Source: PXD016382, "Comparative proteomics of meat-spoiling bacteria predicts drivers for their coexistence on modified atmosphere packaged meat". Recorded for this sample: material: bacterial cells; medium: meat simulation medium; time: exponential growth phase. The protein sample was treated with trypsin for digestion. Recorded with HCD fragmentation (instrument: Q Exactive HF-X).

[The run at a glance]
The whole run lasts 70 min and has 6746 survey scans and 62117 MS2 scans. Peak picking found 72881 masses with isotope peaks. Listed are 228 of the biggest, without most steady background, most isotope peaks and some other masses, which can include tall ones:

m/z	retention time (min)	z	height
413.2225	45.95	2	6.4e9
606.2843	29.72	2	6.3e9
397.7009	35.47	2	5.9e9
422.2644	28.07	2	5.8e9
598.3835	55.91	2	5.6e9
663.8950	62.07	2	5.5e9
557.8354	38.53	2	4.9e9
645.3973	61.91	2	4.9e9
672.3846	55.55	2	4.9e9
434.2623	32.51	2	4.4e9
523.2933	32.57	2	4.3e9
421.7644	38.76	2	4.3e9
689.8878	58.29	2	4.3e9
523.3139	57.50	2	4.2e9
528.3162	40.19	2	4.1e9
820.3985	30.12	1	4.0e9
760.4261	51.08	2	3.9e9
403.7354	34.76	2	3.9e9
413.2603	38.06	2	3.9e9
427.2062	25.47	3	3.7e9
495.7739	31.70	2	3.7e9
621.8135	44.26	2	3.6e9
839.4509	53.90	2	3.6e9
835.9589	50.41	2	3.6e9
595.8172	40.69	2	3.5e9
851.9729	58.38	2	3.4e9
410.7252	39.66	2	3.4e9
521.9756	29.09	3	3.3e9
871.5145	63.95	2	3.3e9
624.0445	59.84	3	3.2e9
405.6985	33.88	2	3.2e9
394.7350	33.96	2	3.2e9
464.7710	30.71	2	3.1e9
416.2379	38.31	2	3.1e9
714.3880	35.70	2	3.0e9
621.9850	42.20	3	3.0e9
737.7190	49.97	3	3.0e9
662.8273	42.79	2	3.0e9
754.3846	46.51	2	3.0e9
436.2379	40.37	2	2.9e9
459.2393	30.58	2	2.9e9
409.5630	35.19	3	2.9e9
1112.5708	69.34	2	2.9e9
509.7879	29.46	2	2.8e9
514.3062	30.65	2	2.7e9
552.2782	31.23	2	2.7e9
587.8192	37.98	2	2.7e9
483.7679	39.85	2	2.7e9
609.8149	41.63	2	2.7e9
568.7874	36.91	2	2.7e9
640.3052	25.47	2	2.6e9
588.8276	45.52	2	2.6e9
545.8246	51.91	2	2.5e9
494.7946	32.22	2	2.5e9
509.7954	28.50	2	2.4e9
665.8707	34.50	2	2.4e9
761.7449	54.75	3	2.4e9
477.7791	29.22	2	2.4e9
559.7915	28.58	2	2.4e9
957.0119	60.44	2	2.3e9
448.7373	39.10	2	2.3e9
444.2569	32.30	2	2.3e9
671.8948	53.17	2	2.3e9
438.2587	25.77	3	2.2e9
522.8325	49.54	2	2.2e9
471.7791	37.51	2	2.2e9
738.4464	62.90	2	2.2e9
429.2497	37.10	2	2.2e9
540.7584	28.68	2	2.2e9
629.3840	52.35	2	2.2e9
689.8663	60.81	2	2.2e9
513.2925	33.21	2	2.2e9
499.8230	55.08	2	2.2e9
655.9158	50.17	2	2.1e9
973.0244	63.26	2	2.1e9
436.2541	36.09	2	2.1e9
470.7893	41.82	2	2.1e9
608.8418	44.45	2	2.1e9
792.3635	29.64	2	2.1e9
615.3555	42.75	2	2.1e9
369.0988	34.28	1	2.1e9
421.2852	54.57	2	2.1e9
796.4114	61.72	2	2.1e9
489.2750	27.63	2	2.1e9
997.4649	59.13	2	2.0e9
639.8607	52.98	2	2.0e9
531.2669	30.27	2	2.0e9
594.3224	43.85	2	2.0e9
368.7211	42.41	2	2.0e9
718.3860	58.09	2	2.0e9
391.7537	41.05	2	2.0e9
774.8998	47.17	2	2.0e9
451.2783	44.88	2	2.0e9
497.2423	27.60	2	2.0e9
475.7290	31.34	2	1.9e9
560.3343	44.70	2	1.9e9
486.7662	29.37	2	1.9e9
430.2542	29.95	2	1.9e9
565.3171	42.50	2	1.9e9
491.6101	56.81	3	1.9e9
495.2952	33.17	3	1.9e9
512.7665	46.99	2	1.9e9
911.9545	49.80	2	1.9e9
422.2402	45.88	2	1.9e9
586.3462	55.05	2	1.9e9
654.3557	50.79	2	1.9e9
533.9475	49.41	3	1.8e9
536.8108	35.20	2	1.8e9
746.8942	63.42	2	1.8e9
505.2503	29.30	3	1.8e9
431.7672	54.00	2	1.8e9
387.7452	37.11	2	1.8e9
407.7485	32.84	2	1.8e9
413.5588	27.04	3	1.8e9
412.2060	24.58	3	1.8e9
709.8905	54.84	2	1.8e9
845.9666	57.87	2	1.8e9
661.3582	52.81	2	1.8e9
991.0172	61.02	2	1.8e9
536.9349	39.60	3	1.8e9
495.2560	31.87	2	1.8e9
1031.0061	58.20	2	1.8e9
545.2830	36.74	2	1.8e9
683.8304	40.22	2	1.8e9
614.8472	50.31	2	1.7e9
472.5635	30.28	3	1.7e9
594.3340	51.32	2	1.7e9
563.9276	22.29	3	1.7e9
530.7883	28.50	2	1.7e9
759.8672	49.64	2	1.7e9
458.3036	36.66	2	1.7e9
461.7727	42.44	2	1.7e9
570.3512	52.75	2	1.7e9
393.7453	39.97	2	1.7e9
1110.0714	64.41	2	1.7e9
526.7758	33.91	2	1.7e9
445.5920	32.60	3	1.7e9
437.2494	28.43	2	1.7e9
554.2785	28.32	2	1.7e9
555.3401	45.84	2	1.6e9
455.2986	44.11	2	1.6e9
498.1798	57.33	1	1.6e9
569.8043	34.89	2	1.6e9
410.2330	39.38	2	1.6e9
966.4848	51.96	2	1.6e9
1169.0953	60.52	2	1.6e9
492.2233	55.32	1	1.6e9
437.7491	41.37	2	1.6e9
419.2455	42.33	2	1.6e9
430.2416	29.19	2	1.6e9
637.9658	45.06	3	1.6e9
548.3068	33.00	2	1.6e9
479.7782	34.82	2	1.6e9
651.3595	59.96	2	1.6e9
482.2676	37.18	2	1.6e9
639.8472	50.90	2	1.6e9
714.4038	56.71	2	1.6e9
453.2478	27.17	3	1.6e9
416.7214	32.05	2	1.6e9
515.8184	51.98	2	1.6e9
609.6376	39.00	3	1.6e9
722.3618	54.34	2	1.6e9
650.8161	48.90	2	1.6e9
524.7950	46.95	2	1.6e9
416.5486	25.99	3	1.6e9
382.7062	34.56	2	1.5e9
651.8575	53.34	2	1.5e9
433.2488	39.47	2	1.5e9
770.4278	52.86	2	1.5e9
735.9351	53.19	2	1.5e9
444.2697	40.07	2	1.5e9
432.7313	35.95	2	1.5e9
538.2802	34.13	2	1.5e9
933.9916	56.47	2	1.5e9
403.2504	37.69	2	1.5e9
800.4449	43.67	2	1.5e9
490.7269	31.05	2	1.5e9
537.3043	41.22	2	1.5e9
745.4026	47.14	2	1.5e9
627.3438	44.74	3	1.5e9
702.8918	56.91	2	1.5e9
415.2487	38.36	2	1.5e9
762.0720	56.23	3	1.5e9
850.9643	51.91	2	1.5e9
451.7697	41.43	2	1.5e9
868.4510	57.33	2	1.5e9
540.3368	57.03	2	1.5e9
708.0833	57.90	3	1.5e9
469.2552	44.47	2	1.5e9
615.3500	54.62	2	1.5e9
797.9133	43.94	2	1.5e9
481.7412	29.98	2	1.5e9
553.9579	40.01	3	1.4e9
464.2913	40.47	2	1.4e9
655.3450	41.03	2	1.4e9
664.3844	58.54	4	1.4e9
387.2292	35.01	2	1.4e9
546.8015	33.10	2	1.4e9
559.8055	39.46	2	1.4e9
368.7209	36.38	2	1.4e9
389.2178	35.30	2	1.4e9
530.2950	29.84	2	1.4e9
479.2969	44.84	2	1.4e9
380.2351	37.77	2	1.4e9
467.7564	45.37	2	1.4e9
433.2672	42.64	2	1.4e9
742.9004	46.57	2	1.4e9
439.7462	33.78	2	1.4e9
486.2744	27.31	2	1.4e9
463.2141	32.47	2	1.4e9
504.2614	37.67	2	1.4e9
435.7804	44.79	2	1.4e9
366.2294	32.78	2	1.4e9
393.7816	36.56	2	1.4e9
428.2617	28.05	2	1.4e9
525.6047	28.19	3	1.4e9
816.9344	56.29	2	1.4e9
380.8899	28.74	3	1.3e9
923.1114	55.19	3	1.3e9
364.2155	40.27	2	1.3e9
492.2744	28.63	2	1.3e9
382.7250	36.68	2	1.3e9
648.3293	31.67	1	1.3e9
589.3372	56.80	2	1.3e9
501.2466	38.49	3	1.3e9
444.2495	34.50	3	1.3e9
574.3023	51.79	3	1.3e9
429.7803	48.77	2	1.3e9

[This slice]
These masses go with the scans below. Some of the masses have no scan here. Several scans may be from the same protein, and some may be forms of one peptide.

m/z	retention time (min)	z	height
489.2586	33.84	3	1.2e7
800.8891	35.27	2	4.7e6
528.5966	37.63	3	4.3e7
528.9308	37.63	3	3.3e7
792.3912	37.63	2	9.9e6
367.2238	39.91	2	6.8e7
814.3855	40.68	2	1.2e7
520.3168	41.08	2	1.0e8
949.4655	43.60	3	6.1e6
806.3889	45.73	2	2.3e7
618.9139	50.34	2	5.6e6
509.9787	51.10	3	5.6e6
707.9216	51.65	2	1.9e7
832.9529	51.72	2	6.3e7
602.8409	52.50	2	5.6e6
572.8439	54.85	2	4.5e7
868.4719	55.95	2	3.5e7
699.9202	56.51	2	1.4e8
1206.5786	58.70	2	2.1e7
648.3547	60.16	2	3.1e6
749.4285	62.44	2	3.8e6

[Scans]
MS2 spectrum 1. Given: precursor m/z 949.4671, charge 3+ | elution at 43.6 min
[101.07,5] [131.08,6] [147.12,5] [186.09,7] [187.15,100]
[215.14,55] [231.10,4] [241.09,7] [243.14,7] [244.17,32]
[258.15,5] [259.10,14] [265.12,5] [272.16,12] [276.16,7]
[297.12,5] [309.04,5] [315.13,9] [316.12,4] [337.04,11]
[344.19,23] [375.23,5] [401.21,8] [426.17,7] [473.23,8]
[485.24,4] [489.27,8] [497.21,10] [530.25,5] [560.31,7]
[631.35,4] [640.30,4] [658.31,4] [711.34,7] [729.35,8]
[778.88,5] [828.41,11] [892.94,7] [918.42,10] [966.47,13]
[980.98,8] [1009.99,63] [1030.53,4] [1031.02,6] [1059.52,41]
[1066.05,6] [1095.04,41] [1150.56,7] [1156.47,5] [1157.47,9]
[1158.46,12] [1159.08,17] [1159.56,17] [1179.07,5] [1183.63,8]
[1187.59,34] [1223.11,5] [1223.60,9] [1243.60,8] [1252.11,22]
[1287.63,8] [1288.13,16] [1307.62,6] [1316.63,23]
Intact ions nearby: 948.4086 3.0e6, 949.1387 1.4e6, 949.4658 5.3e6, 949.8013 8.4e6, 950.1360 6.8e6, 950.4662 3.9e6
Suggested sequence: TLEEGQAVTFDVEDGN[Deamidated]RGPQAANVEKA - favoured, 70%; TLEEGQAVTFDVEDGNRGPQ[Deamidated]AANVEKA - outside chance, 10%; another sequence or form - outside chance, 20%
Too few site-determining ions to place the modification firmly.
From: Cold-shock protein (RAK27_16310, A0AAW9K9G6), if the peptide is right
Interpreted peaks (first sequence): immonium Q at 101.07, internal-GQ at 186.09, a_2 at 187.15, b_2 at 215.14, internal-EE-28 at 231.10, internal-EE-18 at 241.09, internal-LE at 243.14, internal-EK at 258.15, internal-EE at 259.10, internal-AVT at 272.16, internal-EGQ-18 at 297.12, internal-EGQ at 315.13, internal-EEG at 316.12, b_3 at 344.19, b_4 at 473.23, b_5 at 530.25, y_5 at 560.31, y_6 at 631.35, b_6-18 at 640.30, b_6 at 658.31, b_7-18 at 711.34, b_7 at 729.35, y_15^2 at 778.88, b_8 at 828.41, y_19^2 at 1009.99, y_20^2 at 1059.52, y_21^2 at 1095.04, y_22-17^2 at 1150.56, y_22^2 at 1159.08, y_23-17^2 at 1179.07, y_23^2 at 1187.59, y_24^2 at 1252.11, y_25-18^2 at 1307.62, y_25^2 at 1316.63

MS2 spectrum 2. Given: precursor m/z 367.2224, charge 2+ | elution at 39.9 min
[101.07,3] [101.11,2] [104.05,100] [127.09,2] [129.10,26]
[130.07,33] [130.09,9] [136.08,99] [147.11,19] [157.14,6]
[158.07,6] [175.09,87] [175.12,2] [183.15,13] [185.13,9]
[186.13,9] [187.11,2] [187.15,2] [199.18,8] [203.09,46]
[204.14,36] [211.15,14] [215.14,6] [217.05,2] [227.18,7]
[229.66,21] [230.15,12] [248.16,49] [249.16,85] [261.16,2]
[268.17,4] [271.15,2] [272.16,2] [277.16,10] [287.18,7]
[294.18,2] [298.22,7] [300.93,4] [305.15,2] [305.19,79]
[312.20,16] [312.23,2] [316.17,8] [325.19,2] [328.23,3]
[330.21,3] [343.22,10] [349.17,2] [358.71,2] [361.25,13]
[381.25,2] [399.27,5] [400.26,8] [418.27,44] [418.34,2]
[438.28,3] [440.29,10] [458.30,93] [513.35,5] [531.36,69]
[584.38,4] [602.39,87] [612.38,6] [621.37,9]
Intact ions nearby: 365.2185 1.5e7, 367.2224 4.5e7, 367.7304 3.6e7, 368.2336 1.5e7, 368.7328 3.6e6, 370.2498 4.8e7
Suggested sequence: MALLTGK - secure, 99%
From: Pyrroline-5-carboxylate reductase (proC, A0A7Z8G4W7)
Interpreted peaks: immonium K at 101.11, immonium M at 104.05, y_1-18 at 129.10, y_1-17 at 130.09, y_1 at 147.11, internal-AL-28 at 157.14, a_2 at 175.09, internal-AL at 185.13, y_2-18 at 186.13, y_2-17 at 187.11, internal-LT-28 at 187.15, internal-LL-28 at 199.18, b_2 at 203.09, y_2 at 204.14, internal-LT at 215.14, internal-LL at 227.18, internal-LTG at 272.16, y_3-18 at 287.18, internal-ALL at 298.22, y_3 at 305.19, b_3 at 316.17, internal-LLT at 328.23, precursor-17^2 at 358.71, internal-ALLT at 399.27, y_4-18 at 400.26, y_4 at 418.27, y_5-18 at 513.35, y_5 at 531.36, y_6-18 at 584.38, y_6 at 602.39

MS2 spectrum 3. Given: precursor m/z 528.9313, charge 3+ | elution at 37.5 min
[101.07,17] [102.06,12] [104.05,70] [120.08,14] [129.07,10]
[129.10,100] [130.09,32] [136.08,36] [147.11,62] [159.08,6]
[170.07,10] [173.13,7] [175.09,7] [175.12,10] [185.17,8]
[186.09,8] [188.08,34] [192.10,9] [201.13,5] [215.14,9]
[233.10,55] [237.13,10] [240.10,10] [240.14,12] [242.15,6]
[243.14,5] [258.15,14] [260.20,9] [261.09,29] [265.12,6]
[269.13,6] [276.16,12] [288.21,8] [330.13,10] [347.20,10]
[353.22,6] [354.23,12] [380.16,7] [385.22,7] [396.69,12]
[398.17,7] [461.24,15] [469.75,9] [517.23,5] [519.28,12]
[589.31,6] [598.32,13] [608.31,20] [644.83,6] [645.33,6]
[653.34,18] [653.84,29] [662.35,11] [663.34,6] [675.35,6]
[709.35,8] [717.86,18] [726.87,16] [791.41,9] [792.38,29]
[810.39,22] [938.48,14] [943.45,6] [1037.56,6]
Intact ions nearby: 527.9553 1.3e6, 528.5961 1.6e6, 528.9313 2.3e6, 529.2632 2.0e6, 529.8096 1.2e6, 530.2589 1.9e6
Suggested sequence: MEQGTVKWFNSEK selected as M+1 - secure, 99%
From: Cold-shock protein (RAK27_16310, A0AAW9K9G6)
Interpreted peaks: immonium Q at 101.07, immonium E at 102.06, immonium M at 104.05, immonium F at 120.08, y_1-18 at 129.10, y_1-17 at 130.09, y_1 at 147.11, internal-GT at 159.08, internal-TV-28 at 173.13, internal-QG at 186.09, internal-TV at 201.13, a_2 at 233.10, y_2-18 at 258.15, b_2 at 261.09, y_2 at 276.16, y_6-18^2 at 396.69, y_7^2 at 469.75, y_8^2 at 519.28, y_10-18^2 at 589.31, y_10^2 at 598.32, y_11-18^2 at 653.34, y_11-17^2 at 653.84, y_11^2 at 662.35, y_12-18^2 at 717.86, y_12^2 at 726.87, y_6-18 at 792.38, y_6 at 810.39, y_7 at 938.48, b_8-17 at 943.45, y_8 at 1037.56

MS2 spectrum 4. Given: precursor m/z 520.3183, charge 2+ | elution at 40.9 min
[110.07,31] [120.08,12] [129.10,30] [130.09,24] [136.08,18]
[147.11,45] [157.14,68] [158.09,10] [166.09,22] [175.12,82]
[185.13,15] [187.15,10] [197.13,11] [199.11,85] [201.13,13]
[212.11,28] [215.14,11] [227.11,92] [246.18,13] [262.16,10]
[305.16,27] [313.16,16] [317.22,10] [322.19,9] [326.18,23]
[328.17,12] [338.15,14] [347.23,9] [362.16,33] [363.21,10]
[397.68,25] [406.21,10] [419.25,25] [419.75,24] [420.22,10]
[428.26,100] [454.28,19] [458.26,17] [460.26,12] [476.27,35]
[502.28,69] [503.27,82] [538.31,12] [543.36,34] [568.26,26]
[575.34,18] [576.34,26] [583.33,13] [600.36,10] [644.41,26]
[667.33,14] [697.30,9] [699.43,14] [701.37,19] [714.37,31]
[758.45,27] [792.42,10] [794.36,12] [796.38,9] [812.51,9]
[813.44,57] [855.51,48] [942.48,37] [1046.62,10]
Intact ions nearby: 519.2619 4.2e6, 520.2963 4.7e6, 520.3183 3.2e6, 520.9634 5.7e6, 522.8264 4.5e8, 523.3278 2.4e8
Suggested sequence: AIPNTPVSIK - secure, 99%
From: Pyrroline-5-carboxylate reductase (proC, A0A7Z8G4W7)
Interpreted peaks: y_1-18 at 129.10, y_1-17 at 130.09, y_1 at 147.11, a_2 at 157.14, b_2 at 185.13, internal-PNT at 313.16, y_3 at 347.23, y_8-18^2 at 419.25, y_8-17^2 at 419.75, y_8^2 at 428.26, y_5 at 543.36, y_6 at 644.41, y_7 at 758.45, y_8 at 855.51

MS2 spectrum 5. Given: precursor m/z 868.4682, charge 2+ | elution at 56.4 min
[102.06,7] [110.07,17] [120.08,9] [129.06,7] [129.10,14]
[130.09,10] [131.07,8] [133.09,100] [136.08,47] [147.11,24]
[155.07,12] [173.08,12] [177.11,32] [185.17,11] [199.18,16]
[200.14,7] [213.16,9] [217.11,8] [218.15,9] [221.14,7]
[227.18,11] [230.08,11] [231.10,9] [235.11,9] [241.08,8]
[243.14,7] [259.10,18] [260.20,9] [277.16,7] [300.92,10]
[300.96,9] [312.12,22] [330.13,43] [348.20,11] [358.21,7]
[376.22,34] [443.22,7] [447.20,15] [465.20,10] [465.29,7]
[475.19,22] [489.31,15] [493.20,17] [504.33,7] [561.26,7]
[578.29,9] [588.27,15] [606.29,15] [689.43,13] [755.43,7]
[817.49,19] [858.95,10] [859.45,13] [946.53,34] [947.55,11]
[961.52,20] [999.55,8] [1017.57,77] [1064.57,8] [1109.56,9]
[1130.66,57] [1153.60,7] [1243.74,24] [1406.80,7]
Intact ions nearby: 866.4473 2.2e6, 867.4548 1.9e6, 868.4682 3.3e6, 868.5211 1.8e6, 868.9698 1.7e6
Suggested sequence: EEAYLLAEQSLIGTAK - secure, 99%
From: Pyrroline-5-carboxylate reductase (proC, A0A7Z8G4W7)
Interpreted peaks: a_1 at 102.06, y_1-18 at 129.10, y_1-17 at 130.09, immonium Y at 136.08, y_1 at 147.11, internal-LL-28 at 199.18, y_2-18 at 200.14, y_2 at 218.15, internal-LL at 227.18, a_2 at 231.10, internal-AY at 235.11, b_2-18 at 241.08, b_2 at 259.10, internal-YL at 277.16, b_3-18 at 312.12, b_3 at 330.13, internal-AYL at 348.20, y_4-18 at 358.21, y_4 at 376.22, a_4 at 465.20, b_4-18 at 475.19, y_5 at 489.31, b_4 at 493.20, a_5 at 578.29, b_5-18 at 588.27, b_5 at 606.29, y_7 at 689.43, y_8 at 817.49, y_9 at 946.53, y_10-18 at 999.55, y_10 at 1017.57, y_11 at 1130.66, y_12 at 1243.74, y_13 at 1406.80

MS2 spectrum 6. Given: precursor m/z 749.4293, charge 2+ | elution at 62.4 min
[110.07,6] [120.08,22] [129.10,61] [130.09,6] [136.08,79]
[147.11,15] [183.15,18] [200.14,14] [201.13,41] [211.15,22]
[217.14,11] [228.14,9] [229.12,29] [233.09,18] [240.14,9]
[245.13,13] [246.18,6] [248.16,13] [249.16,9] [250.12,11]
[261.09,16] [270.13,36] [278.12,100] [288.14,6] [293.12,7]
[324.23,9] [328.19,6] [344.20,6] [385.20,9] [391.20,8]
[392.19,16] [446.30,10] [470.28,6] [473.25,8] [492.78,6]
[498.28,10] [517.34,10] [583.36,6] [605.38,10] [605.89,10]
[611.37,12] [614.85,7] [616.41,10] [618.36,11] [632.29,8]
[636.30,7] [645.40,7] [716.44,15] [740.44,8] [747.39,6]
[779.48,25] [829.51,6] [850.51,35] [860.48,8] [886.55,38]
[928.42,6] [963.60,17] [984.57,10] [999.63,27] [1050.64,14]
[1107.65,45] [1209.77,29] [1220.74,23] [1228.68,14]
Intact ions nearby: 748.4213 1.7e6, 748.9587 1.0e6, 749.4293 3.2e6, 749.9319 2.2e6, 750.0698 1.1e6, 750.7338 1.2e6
Suggested sequence: YNLGSLAYVASLVK - secure, 99%
From: Diacylglycerol kinase family lipid kinase (MX635_04900, A0AAW8R8P9)
Interpreted peaks: y_1-18 at 129.10, y_1-17 at 130.09, immonium Y at 136.08, y_1 at 147.11, y_2 at 246.18, a_2 at 250.12, b_2-17 at 261.09, b_2 at 278.12, b_3 at 391.20, y_4 at 446.30, y_5 at 517.34, y_6 at 616.41, y_7 at 779.48, y_8 at 850.51, y_9 at 963.60, y_10 at 1050.64, y_11 at 1107.65, y_12 at 1220.74

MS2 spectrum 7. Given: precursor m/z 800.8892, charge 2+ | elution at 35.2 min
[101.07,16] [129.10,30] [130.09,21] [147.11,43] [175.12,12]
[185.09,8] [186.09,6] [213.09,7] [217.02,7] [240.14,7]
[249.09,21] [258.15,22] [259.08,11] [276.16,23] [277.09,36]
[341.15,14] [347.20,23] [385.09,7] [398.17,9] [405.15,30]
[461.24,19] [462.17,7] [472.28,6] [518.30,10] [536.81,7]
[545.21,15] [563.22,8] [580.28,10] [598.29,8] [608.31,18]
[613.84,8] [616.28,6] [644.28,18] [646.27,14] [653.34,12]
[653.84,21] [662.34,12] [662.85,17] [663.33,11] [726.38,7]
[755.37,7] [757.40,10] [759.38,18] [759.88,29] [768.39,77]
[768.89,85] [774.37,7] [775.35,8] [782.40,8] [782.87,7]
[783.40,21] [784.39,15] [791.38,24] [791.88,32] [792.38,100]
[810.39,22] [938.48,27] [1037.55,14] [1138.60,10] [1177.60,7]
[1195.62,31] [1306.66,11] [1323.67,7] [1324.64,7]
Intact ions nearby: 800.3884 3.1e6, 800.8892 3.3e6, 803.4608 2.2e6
Suggested sequence: M[Oxidation]EQGTVKWFNSEK selected as M+1 - secure, 99%
From: Cold-shock protein (RAK27_16310, A0AAW9K9G6)
Interpreted peaks: immonium Q at 101.07, y_1-18 at 129.10, y_1-17 at 130.09, y_1 at 147.11, internal-QG at 186.09, b_2-64 at 213.09, a_2 at 249.09, y_2-18 at 258.15, b_2-18 at 259.08, y_2 at 276.16, b_2 at 277.09, b_3-64 at 341.15, b_4-64 at 398.17, b_3 at 405.15, b_4 at 462.17, b_5-18 at 545.21, b_5 at 563.22, b_6-64 at 598.29, b_6-18 at 644.28, y_11-18^2 at 653.34, y_11-17^2 at 653.84, y_11^2 at 662.34, b_7-64 at 726.38, precursor-64^2 at 768.39, precursor-64^2 M+1 at 768.89, precursor-18^2 at 791.38, precursor-17^2 at 791.88, y_6-18 at 792.38, y_6 at 810.39, y_7 at 938.48, y_8 at 1037.55, y_9 at 1138.60, y_10 at 1195.62, y_11-17 at 1306.66

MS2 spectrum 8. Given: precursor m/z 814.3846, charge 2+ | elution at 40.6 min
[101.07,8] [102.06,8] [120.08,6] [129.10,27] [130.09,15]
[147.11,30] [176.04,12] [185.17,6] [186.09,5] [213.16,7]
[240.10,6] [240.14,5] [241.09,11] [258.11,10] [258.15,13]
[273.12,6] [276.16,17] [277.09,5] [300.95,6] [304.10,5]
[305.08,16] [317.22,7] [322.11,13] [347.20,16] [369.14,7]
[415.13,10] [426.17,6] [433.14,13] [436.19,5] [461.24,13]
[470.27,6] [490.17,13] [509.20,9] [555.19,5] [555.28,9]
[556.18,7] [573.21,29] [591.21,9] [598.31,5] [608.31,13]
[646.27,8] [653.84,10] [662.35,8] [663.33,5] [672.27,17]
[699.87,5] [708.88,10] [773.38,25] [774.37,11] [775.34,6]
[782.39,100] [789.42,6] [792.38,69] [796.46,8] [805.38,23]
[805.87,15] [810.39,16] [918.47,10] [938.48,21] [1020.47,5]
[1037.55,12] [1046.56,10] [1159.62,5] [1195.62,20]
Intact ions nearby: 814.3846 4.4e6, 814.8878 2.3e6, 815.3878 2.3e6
Suggested sequence: [Formyl]-M[Oxidation]EQGTVKWFNSEK - probable, 90%
From: Cold-shock protein (RAK27_16310, A0AAW9K9G6)
Interpreted peaks: immonium Q at 101.07, immonium E at 102.06, immonium F at 120.08, y_1-18 at 129.10, y_1-17 at 130.09, y_1 at 147.11, b_1 at 176.04, internal-QG at 186.09, internal-EQ-18 at 240.10, b_2-64 at 241.09, internal-EQ at 258.11, y_2-18 at 258.15, y_2 at 276.16, a_2 at 277.09, b_2 at 305.08, b_3-64 at 369.14, b_3-18 at 415.13, b_4-64 at 426.17, b_3 at 433.14, b_4 at 490.17, b_5-18 at 573.21, b_5 at 591.21, y_10^2 at 598.31, y_11-17^2 at 653.84, y_11^2 at 662.35, b_6-18 at 672.27, precursor-64^2 at 782.39, y_6-18 at 792.38, precursor-18^2 at 805.38, precursor-17^2 at 805.87, y_6 at 810.39, y_7 at 938.48, y_8 at 1037.55, y_10 at 1195.62

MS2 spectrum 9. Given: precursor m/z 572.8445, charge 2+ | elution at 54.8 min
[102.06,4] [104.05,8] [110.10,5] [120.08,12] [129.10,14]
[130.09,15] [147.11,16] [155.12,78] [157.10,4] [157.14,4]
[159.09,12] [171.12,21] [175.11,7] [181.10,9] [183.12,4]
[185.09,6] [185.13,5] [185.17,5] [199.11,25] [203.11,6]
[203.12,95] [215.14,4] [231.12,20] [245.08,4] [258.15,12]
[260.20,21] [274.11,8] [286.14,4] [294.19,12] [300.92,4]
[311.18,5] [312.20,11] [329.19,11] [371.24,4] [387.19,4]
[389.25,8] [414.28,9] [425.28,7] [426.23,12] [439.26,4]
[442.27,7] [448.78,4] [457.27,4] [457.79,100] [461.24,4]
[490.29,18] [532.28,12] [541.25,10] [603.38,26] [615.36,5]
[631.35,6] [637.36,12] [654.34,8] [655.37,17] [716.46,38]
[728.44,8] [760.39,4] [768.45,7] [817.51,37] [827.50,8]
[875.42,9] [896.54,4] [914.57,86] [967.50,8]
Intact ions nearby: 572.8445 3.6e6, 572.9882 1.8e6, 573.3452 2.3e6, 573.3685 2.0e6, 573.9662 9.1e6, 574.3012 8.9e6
Suggested sequence: VMPTILTEIK - secure, 99%
From: Pyrroline-5-carboxylate reductase (proC, A0A7Z8G4W7)
Interpreted peaks: immonium E at 102.06, immonium M at 104.05, y_1-18 at 129.10, y_1-17 at 130.09, y_1 at 147.11, internal-PT-28 at 171.12, internal-PT-18 at 181.10, internal-PT at 199.11, a_2 at 203.12, internal-TI at 215.14, b_2 at 231.12, y_2 at 260.20, internal-PTI-18 at 294.19, internal-PTI at 312.20, y_3-18 at 371.24, y_3 at 389.25, internal-PTIL at 425.28, y_8-18^2 at 448.78, internal-ILTE at 457.27, y_8^2 at 457.79, y_4 at 490.29, y_5 at 603.38, internal-PTILTE at 655.37, y_6 at 716.46, y_7 at 817.51, y_8 at 914.57
Probably co-isolated: FKIEPIIDEVANAEK/3 at m/z 572.65, with y_4 at 461.24, y_5 at 532.28, b_5 at 615.36, y_6 at 631.35, b_6 at 728.44, y_7 at 760.39, y_8 at 875.42

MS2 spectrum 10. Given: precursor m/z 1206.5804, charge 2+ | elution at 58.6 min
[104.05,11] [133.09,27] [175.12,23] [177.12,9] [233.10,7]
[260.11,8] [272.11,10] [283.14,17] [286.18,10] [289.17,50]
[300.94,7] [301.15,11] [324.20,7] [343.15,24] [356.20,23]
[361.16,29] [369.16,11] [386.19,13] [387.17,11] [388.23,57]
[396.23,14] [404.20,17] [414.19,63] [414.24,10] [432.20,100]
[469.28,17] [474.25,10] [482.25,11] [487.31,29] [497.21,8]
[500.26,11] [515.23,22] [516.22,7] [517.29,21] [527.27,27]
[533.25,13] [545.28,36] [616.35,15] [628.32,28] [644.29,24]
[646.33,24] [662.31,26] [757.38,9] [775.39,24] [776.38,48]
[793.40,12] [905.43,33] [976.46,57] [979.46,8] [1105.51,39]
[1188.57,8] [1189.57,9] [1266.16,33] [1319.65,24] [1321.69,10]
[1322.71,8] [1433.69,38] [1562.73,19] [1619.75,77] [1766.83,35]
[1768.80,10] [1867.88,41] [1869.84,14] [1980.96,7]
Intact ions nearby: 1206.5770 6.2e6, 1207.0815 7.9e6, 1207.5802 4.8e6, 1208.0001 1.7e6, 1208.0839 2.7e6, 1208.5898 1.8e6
Suggested sequence: AGMTAITFGENLTEAEC[Carbamidomethyl]EVVNR - secure, 99%
From: Pyrroline-5-carboxylate reductase (proC, A0A7Z8G4W7)
Interpreted peaks: immonium M at 104.05, y_1 at 175.12, internal-MT at 233.10, b_3 at 260.11, internal-TAI at 286.18, y_2 at 289.17, b_4-18 at 343.15, b_4 at 361.16, y_3 at 388.23, a_5 at 404.20, b_5-18 at 414.19, b_5 at 432.20, y_4 at 487.31, a_6 at 517.29, b_6-18 at 527.27, b_6 at 545.28, y_5 at 616.35, b_7-18 at 628.32, b_7 at 646.33, b_8-18 at 775.39, y_6 at 776.38, b_8 at 793.40, y_7 at 905.43, y_8 at 976.46, b_10 at 979.46, y_9 at 1105.51, b_12-17 at 1189.57, y_11 at 1319.65, y_12 at 1433.69, y_13 at 1562.73, y_14 at 1619.75, y_15 at 1766.83, y_16 at 1867.88, y_17 at 1980.96

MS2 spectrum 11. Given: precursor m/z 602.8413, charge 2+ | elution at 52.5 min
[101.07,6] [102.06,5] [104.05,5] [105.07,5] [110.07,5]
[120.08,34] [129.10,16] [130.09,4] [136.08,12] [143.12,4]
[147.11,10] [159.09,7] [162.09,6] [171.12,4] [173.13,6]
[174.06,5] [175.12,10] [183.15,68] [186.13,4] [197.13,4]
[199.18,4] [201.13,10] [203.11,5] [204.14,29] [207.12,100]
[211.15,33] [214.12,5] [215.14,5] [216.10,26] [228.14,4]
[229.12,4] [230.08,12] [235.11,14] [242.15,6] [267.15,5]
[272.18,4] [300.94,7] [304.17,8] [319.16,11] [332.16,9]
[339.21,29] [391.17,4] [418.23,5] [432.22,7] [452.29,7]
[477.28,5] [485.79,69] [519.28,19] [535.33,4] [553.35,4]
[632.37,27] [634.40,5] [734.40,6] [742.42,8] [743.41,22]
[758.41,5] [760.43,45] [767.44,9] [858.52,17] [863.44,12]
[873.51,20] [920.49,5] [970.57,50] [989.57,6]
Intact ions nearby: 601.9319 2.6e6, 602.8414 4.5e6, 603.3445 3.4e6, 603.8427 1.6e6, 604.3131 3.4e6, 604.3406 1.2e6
Suggested sequence: SFPIQLTVDGK - secure, 99%
From: Diacylglycerol kinase family lipid kinase (MX635_04900, A0AAW8R8P9)
Interpreted peaks: immonium Q at 101.07, immonium F at 120.08, y_1-18 at 129.10, y_1-17 at 130.09, y_1 at 147.11, internal-TV-28 at 173.13, internal-PI-28 at 183.15, y_2-18 at 186.13, internal-LT-18 at 197.13, internal-TV at 201.13, y_2 at 204.14, a_2 at 207.12, internal-PI at 211.15, internal-LT at 215.14, b_2 at 235.11, internal-IQ at 242.15, a_3 at 304.17, y_3 at 319.16, b_3 at 332.16, internal-PIQ at 339.21, y_4 at 418.23, internal-PIQL at 452.29, y_9-17^2 at 477.28, y_9^2 at 485.79, y_5 at 519.28, y_6 at 632.37, y_7-18 at 742.42, y_7-17 at 743.41, y_7 at 760.43, y_8 at 873.51, y_9 at 970.57

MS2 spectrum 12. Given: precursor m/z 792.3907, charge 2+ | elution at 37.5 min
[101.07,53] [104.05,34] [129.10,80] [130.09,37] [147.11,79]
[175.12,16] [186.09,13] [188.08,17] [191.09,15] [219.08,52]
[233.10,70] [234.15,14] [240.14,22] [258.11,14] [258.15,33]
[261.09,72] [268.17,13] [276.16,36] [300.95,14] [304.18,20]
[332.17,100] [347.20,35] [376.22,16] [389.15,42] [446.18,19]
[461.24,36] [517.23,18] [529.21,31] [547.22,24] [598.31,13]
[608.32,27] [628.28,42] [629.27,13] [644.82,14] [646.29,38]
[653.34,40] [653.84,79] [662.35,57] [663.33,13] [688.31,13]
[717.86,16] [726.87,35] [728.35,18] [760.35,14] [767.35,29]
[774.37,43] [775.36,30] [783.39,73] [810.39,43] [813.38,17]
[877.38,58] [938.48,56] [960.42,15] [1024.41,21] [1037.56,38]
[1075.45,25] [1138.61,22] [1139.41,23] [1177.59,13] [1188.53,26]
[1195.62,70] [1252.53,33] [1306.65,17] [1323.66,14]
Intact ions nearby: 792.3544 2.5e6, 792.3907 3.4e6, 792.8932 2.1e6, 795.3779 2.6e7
Compared with scan 8, the neutral mass is about 43.99 Da lighter. The peaks in common include that scan's y_1, y_2, y_6, y_7, y_8, y_10, y_10^2 and y_11^2. Shifted by that mass: that scan's b_2 to 261.09, b_3 to 389.15, b_4 to 446.18, b_5 to 547.22.
Suggested sequence: MEQGTVKWFNSEK - secure, 99%
From: Cold-shock protein (RAK27_16310, A0AAW9K9G6)
Interpreted peaks: immonium Q at 101.07, immonium M at 104.05, y_1-18 at 129.10, y_1-17 at 130.09, y_1 at 147.11, internal-QG at 186.09, a_2 at 233.10, internal-EQ at 258.11, y_2-18 at 258.15, b_2 at 261.09, y_2 at 276.16, b_3 at 389.15, b_4 at 446.18, y_7-17^2 at 461.24, b_5-18 at 529.21, b_5 at 547.22, y_10^2 at 598.31, b_6-18 at 628.28, b_6-17 at 629.27, b_6 at 646.29, y_11-18^2 at 653.34, y_11-17^2 at 653.84, y_11^2 at 662.35, y_12-18^2 at 717.86, y_12^2 at 726.87, precursor-18^2 at 783.39, y_6 at 810.39, y_7 at 938.48, y_8 at 1037.56, y_9 at 1138.61, y_10 at 1195.62, y_11-17 at 1306.65

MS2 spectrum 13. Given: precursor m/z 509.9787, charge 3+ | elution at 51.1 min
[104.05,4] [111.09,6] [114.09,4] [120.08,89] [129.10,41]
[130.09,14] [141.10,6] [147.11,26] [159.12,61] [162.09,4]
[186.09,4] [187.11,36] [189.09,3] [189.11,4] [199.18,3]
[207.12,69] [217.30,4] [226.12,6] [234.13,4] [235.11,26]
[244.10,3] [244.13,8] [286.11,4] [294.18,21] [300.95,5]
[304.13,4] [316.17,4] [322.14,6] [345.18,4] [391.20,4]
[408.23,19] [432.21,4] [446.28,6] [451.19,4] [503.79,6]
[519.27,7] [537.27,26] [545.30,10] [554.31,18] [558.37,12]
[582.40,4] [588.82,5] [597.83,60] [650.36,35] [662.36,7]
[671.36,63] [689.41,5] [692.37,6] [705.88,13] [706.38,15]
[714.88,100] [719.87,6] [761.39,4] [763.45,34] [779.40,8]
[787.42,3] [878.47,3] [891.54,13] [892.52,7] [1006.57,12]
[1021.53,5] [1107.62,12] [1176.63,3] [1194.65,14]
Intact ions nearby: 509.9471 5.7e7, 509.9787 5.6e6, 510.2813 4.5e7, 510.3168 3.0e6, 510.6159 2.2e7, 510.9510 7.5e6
Suggested sequence: KIGLIGAGQMGGALLK selected as M+1 - outside chance, 20%; KIGLIGAGQ[Deamidated]MGGALLK - outside chance, 10%; another sequence or form - favoured, 70%
Deamidation and a 13C precursor both add about 1 Da.
From: Pyrroline-5-carboxylate reductase (proC, A0A7Z8G4W7), if the peptide is right
Interpreted peaks (first sequence): immonium M at 104.05, y_1-17 at 130.09, b_3-18^2 at 141.10, y_1 at 147.11, y_6 at 558.37, b_6 at 582.40, y_7 at 689.41

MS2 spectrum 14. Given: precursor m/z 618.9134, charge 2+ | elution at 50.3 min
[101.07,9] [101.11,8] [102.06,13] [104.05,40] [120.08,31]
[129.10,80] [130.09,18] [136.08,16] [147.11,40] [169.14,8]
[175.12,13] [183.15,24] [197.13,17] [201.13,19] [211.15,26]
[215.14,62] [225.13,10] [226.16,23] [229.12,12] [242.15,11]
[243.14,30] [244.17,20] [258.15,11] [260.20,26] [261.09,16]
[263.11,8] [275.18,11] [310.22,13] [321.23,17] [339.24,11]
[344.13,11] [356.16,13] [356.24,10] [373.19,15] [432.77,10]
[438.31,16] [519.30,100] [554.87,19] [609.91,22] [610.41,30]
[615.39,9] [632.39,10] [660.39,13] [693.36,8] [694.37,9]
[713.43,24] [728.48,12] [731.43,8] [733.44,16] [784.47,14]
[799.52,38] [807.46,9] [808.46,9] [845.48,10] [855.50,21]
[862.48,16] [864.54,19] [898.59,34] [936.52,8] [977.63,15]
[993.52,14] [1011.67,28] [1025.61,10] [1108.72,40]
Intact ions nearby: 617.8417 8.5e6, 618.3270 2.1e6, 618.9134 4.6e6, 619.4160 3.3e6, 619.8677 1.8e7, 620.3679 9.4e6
Suggested sequence: KPLVALNQILK - secure, 99%
From: Diacylglycerol kinase family lipid kinase (MX635_04900, A0AAW8R8P9)
Interpreted peaks: immonium Q at 101.07, a_1 at 101.11, y_1-18 at 129.10, y_1-17 at 130.09, y_1 at 147.11, b_2 at 226.16, y_2 at 260.20, internal-PLV at 310.22, b_3-18 at 321.23, b_3 at 339.24, b_8^2 at 432.77, b_4 at 438.31, y_10^2 at 554.87, precursor-18^2 at 609.91, precursor-17^2 at 610.41, y_5 at 615.39, y_6 at 728.48, y_7 at 799.52, b_8 at 864.54, y_8 at 898.59, b_9 at 977.63, y_9 at 1011.67, y_10 at 1108.72
Probably co-isolated: ELMETIPFQK/2 at m/z 618.33, with b_2 at 243.14, y_2 at 275.18, y_4 at 519.30, y_5 at 632.39, y_6 at 733.44, y_7 at 862.48, y_8 at 993.52

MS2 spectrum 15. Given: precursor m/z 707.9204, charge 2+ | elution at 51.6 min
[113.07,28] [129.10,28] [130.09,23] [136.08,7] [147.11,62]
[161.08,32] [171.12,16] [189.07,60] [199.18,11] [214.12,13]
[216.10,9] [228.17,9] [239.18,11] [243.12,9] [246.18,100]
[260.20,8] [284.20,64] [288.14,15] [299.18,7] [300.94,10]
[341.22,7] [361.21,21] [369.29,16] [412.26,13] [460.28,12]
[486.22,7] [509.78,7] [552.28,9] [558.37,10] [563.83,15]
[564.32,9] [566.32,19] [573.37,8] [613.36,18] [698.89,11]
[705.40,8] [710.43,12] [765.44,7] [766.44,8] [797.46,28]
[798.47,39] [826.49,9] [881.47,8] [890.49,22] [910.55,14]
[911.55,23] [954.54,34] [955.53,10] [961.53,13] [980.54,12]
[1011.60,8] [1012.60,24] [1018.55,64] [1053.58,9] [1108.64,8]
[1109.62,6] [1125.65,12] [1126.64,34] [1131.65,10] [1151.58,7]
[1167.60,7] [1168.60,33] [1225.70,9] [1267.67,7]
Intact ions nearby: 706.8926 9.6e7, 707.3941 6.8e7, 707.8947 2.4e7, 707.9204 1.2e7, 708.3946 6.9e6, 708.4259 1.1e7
Suggested sequence: IGLIGAGQM[Oxidation]GGALLK - secure, 99%
From: Pyrroline-5-carboxylate reductase (proC, A0A7Z8G4W7)
Interpreted peaks: y_1-18 at 129.10, y_1-17 at 130.09, y_1 at 147.11, b_2 at 171.12, y_2 at 260.20, b_3 at 284.20, internal-IGAG at 299.18, internal-GLIG at 341.22, y_11^2 at 509.78, y_6 at 558.37, y_12^2 at 566.32, y_7 at 705.40, b_8 at 710.43, y_9-64 at 826.49, y_9 at 890.49, y_10 at 961.53, y_11 at 1018.55
Probably co-isolated: GMVNTISHLVDVK/2 at m/z 706.89, with b_2 at 189.07, y_2 at 246.18, b_3 at 288.14, y_3 at 361.21, y_4 at 460.28, y_5 at 573.37, y_7 at 797.46, y_8 at 910.55, y_10 at 1125.65, b_11 at 1167.60

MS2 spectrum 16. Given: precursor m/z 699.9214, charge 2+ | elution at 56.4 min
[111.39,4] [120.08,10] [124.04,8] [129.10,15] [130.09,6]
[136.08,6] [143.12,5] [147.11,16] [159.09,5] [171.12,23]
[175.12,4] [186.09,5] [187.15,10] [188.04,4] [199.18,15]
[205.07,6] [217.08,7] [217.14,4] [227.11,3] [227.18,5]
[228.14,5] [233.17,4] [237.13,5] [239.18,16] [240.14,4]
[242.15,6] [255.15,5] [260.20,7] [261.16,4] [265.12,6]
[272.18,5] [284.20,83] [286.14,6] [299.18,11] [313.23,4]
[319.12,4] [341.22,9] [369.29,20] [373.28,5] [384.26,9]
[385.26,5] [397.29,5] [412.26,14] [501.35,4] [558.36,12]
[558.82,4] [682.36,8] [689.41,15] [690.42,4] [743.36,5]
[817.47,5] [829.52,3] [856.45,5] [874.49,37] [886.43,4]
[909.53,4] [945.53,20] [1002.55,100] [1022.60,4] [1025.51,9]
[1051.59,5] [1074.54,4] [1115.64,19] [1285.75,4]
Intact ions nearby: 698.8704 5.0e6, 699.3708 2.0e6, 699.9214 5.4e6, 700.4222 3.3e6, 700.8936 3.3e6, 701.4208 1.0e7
Relative to scan 15, the neutral mass is about 16.00 Da lighter. Recurring here: scan 15's b_2, b_3, y_1, y_2 and y_6. Shifted by that mass: that scan's y_7 to 689.41, y_9 to 874.49, y_10 to 945.53, y_11 to 1002.55.
Suggested sequence: IGLIGAGQMGGALLK - secure, 99%
From: Pyrroline-5-carboxylate reductase (proC, A0A7Z8G4W7)
Interpreted peaks: y_1-18 at 129.10, y_1-17 at 130.09, a_2 at 143.12, y_1 at 147.11, b_2 at 171.12, internal-GQ at 186.09, internal-LI-28 at 199.18, internal-LI at 227.18, internal-IGA at 242.15, y_2 at 260.20, b_3 at 284.20, internal-IGAG at 299.18, internal-GLIG at 341.22, a_4 at 369.29, y_3 at 373.28, b_4 at 397.29, y_5 at 501.35, y_6 at 558.36, y_7 at 689.41, y_8 at 817.47, y_9 at 874.49, y_10 at 945.53, y_11 at 1002.55, y_12 at 1115.64, y_14 at 1285.75

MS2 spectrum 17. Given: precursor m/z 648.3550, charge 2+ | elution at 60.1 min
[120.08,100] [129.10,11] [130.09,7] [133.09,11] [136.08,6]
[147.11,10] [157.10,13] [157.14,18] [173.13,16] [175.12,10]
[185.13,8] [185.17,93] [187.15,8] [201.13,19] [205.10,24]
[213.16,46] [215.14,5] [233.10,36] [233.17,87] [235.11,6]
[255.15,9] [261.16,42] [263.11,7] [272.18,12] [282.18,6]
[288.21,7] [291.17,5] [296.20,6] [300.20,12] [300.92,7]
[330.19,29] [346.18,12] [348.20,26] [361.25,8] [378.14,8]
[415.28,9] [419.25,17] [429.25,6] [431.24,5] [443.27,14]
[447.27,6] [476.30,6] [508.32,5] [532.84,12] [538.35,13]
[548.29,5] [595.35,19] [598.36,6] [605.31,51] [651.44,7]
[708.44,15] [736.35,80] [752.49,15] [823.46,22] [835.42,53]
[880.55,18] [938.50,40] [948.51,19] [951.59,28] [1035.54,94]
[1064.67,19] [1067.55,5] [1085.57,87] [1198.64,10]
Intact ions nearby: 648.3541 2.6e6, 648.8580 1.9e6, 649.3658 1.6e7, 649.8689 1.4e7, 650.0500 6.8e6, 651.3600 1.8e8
Suggested sequence: FISLVMGEFPR - uncertain, 50%; FLSLVMGEFPR - uncertain, 50%
The sequence fits with Ile and with Leu.
From: YdcF family protein (MX635_05970, A0AAW8RBN4)
Interpreted peaks (first sequence): immonium F at 120.08, internal-IS-28 at 173.13, y_1 at 175.12, internal-LV-28 at 185.17, internal-IS at 201.13, internal-LV at 213.16, a_2 at 233.17, y_2-17 at 255.15, b_2 at 261.16, y_2 at 272.18, internal-SLV-18 at 282.18, internal-SLV at 300.20, b_3-18 at 330.19, b_3 at 348.20, y_3 at 419.25, internal-SLVM at 431.24, b_4-18 at 443.27, y_4 at 548.29, y_5 at 605.31, y_6 at 736.35, y_7 at 835.42, y_8 at 948.51, y_9 at 1035.54

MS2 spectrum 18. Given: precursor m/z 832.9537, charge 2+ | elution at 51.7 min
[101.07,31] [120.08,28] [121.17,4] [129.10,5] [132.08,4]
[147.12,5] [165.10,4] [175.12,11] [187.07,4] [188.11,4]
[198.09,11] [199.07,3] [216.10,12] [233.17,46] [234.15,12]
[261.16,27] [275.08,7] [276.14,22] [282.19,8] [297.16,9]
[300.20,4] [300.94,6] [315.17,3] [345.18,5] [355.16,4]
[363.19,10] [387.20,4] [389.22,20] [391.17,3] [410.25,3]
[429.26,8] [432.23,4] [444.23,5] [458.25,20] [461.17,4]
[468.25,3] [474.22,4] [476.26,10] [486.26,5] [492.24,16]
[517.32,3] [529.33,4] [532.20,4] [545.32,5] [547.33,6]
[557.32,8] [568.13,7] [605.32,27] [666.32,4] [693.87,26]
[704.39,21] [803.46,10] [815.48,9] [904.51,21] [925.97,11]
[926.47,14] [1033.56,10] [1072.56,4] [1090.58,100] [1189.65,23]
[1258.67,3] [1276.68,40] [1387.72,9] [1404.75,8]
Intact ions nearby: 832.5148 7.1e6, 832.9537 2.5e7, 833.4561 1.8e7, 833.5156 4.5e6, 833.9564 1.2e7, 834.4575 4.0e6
Suggested sequence: LFQSVGETVVLEESK - secure, 99%
From: Pyrroline-5-carboxylate reductase (proC, A0A7Z8G4W7)
Interpreted peaks: immonium Q at 101.07, immonium F at 120.08, y_1-18 at 129.10, y_1 at 147.12, internal-GE at 187.07, internal-QS-28 at 188.11, internal-QS-18 at 198.09, internal-QS at 216.10, a_2 at 233.17, y_2 at 234.15, b_2 at 261.16, internal-FQ at 276.14, internal-TVV-18 at 282.19, internal-QSV-18 at 297.16, internal-TVV at 300.20, internal-QSV at 315.17, y_3-18 at 345.18, y_3 at 363.19, b_3 at 389.22, b_4-18 at 458.25, y_4-18 at 474.22, b_4 at 476.26, y_4 at 492.24, b_5-18 at 557.32, y_5 at 605.32, y_13-18^2 at 693.87, y_6 at 704.39, y_7 at 803.46, y_8 at 904.51, y_9 at 1033.56, y_10-18 at 1072.56, y_10 at 1090.58, y_11 at 1189.65, y_12-18 at 1258.67, y_12 at 1276.68, y_13-17 at 1387.72, y_13 at 1404.75

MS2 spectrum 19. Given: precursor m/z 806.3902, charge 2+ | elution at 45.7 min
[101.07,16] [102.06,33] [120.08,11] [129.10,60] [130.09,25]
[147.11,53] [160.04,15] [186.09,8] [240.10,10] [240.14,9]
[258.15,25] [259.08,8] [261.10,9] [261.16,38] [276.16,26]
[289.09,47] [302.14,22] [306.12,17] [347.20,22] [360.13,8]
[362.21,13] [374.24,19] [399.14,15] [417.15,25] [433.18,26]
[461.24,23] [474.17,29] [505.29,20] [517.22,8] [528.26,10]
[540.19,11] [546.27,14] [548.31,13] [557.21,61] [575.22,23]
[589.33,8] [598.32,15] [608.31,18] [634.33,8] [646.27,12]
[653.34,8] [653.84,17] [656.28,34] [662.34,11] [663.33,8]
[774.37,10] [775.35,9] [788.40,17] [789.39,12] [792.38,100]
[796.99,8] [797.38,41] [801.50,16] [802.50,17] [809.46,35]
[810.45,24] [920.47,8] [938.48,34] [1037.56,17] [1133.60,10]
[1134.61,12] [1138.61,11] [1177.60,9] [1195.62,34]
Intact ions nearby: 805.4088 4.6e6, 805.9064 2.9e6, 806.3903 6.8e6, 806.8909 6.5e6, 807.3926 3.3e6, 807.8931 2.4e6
Relative to scan 8, the neutral mass is about 15.99 Da lighter. Shared peaks include that scan's y_1, y_2, y_7, y_8, y_10, y_10^2 and y_11^2. Moved by the same mass: that scan's b_2 to 289.09, b_3 to 417.15, b_4 to 474.17, b_5 to 575.22.
Suggested sequence: [Formyl]-MEQGTVKWFNSEK - probable, 90%
From: Cold-shock protein (RAK27_16310, A0AAW9K9G6)
Interpreted peaks: immonium Q at 101.07, immonium E at 102.06, immonium F at 120.08, y_1-18 at 129.10, y_1-17 at 130.09, y_1 at 147.11, b_1 at 160.04, internal-QG at 186.09, y_2-18 at 258.15, a_2 at 261.10, y_2 at 276.16, b_2 at 289.09, b_3-18 at 399.14, b_3 at 417.15, b_4 at 474.17, b_5-18 at 557.21, b_5 at 575.22, y_10^2 at 598.32, y_11-18^2 at 653.34, y_11-17^2 at 653.84, b_6-18 at 656.28, y_11^2 at 662.34, y_6-18 at 792.38, precursor-18^2 at 797.38, y_7-18 at 920.47, y_7 at 938.48, y_8 at 1037.56, y_9 at 1138.61, y_10 at 1195.62

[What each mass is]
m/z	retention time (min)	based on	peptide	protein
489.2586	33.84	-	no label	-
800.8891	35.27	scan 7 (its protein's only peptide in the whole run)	M[Oxidation]EQGTVKWFNSEK selected as M+1	Cold-shock protein (A0AAW9K9G6) (rests on one peptide)
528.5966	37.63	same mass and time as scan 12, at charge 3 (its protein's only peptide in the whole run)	MEQGTVKWFNSEK	Cold-shock protein (A0AAW9K9G6) (rests on one peptide)
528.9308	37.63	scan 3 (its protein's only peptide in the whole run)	MEQGTVKWFNSEK selected as M+1	Cold-shock protein (A0AAW9K9G6) (rests on one peptide)
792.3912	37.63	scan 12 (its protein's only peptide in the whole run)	MEQGTVKWFNSEK	Cold-shock protein (A0AAW9K9G6) (rests on one peptide)
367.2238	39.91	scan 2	MALLTGK	proC
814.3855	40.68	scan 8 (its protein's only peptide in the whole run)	[Formyl]-M[Oxidation]EQGTVKWFNSEK	Cold-shock protein (A0AAW9K9G6) (rests on one peptide)
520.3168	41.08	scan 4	AIPNTPVSIK	proC
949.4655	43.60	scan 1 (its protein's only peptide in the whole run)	TLEEGQAVTFDVEDGN[Deamidated]RGPQAANVEKA (uncertain)	Cold-shock protein (A0AAW9K9G6), if the peptide is right (rests on one peptide)
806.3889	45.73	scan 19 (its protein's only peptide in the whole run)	[Formyl]-MEQGTVKWFNSEK	Cold-shock protein (A0AAW9K9G6) (rests on one peptide)
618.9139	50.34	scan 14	KPLVALNQILK	Diacylglycerol kinase family lipid kinase (A0AAW8R8P9)
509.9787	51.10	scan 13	KIGLIGAGQMGGALLK selected as M+1 (only a guess)	proC, if the peptide is right
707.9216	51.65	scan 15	IGLIGAGQM[Oxidation]GGALLK	proC
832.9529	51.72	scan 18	LFQSVGETVVLEESK	proC
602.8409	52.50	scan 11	SFPIQLTVDGK	Diacylglycerol kinase family lipid kinase (A0AAW8R8P9)
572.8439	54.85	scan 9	VMPTILTEIK	proC
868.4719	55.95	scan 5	EEAYLLAEQSLIGTAK	proC
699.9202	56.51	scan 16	IGLIGAGQMGGALLK	proC
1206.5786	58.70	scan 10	AGMTAITFGENLTEAEC[Carbamidomethyl]EVVNR	proC
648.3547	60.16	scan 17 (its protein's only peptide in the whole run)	FISLVMGEFPR (I or L uncertain)	YdcF family protein (A0AAW8RBN4) (rests on one peptide)
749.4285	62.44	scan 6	YNLGSLAYVASLVK	Diacylglycerol kinase family lipid kinase (A0AAW8R8P9)

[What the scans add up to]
- Scans 2, 4, 5, 9, 10, 15, 16 and 18: 7 peptides of Pyrroline-5-carboxylate reductase (proC, A0A7Z8G4W7). These scans cover residues 4-18, 73-82, 116-162 and 196-218 of its 262 residues. Scan 13 may belong here too.
- Scans 6, 11 and 14: 3 peptides of Diacylglycerol kinase family lipid kinase (MX635_04900, A0AAW8R8P9). These scans cover residues 114-124, 174-187 and 194-204 of its 316 residues.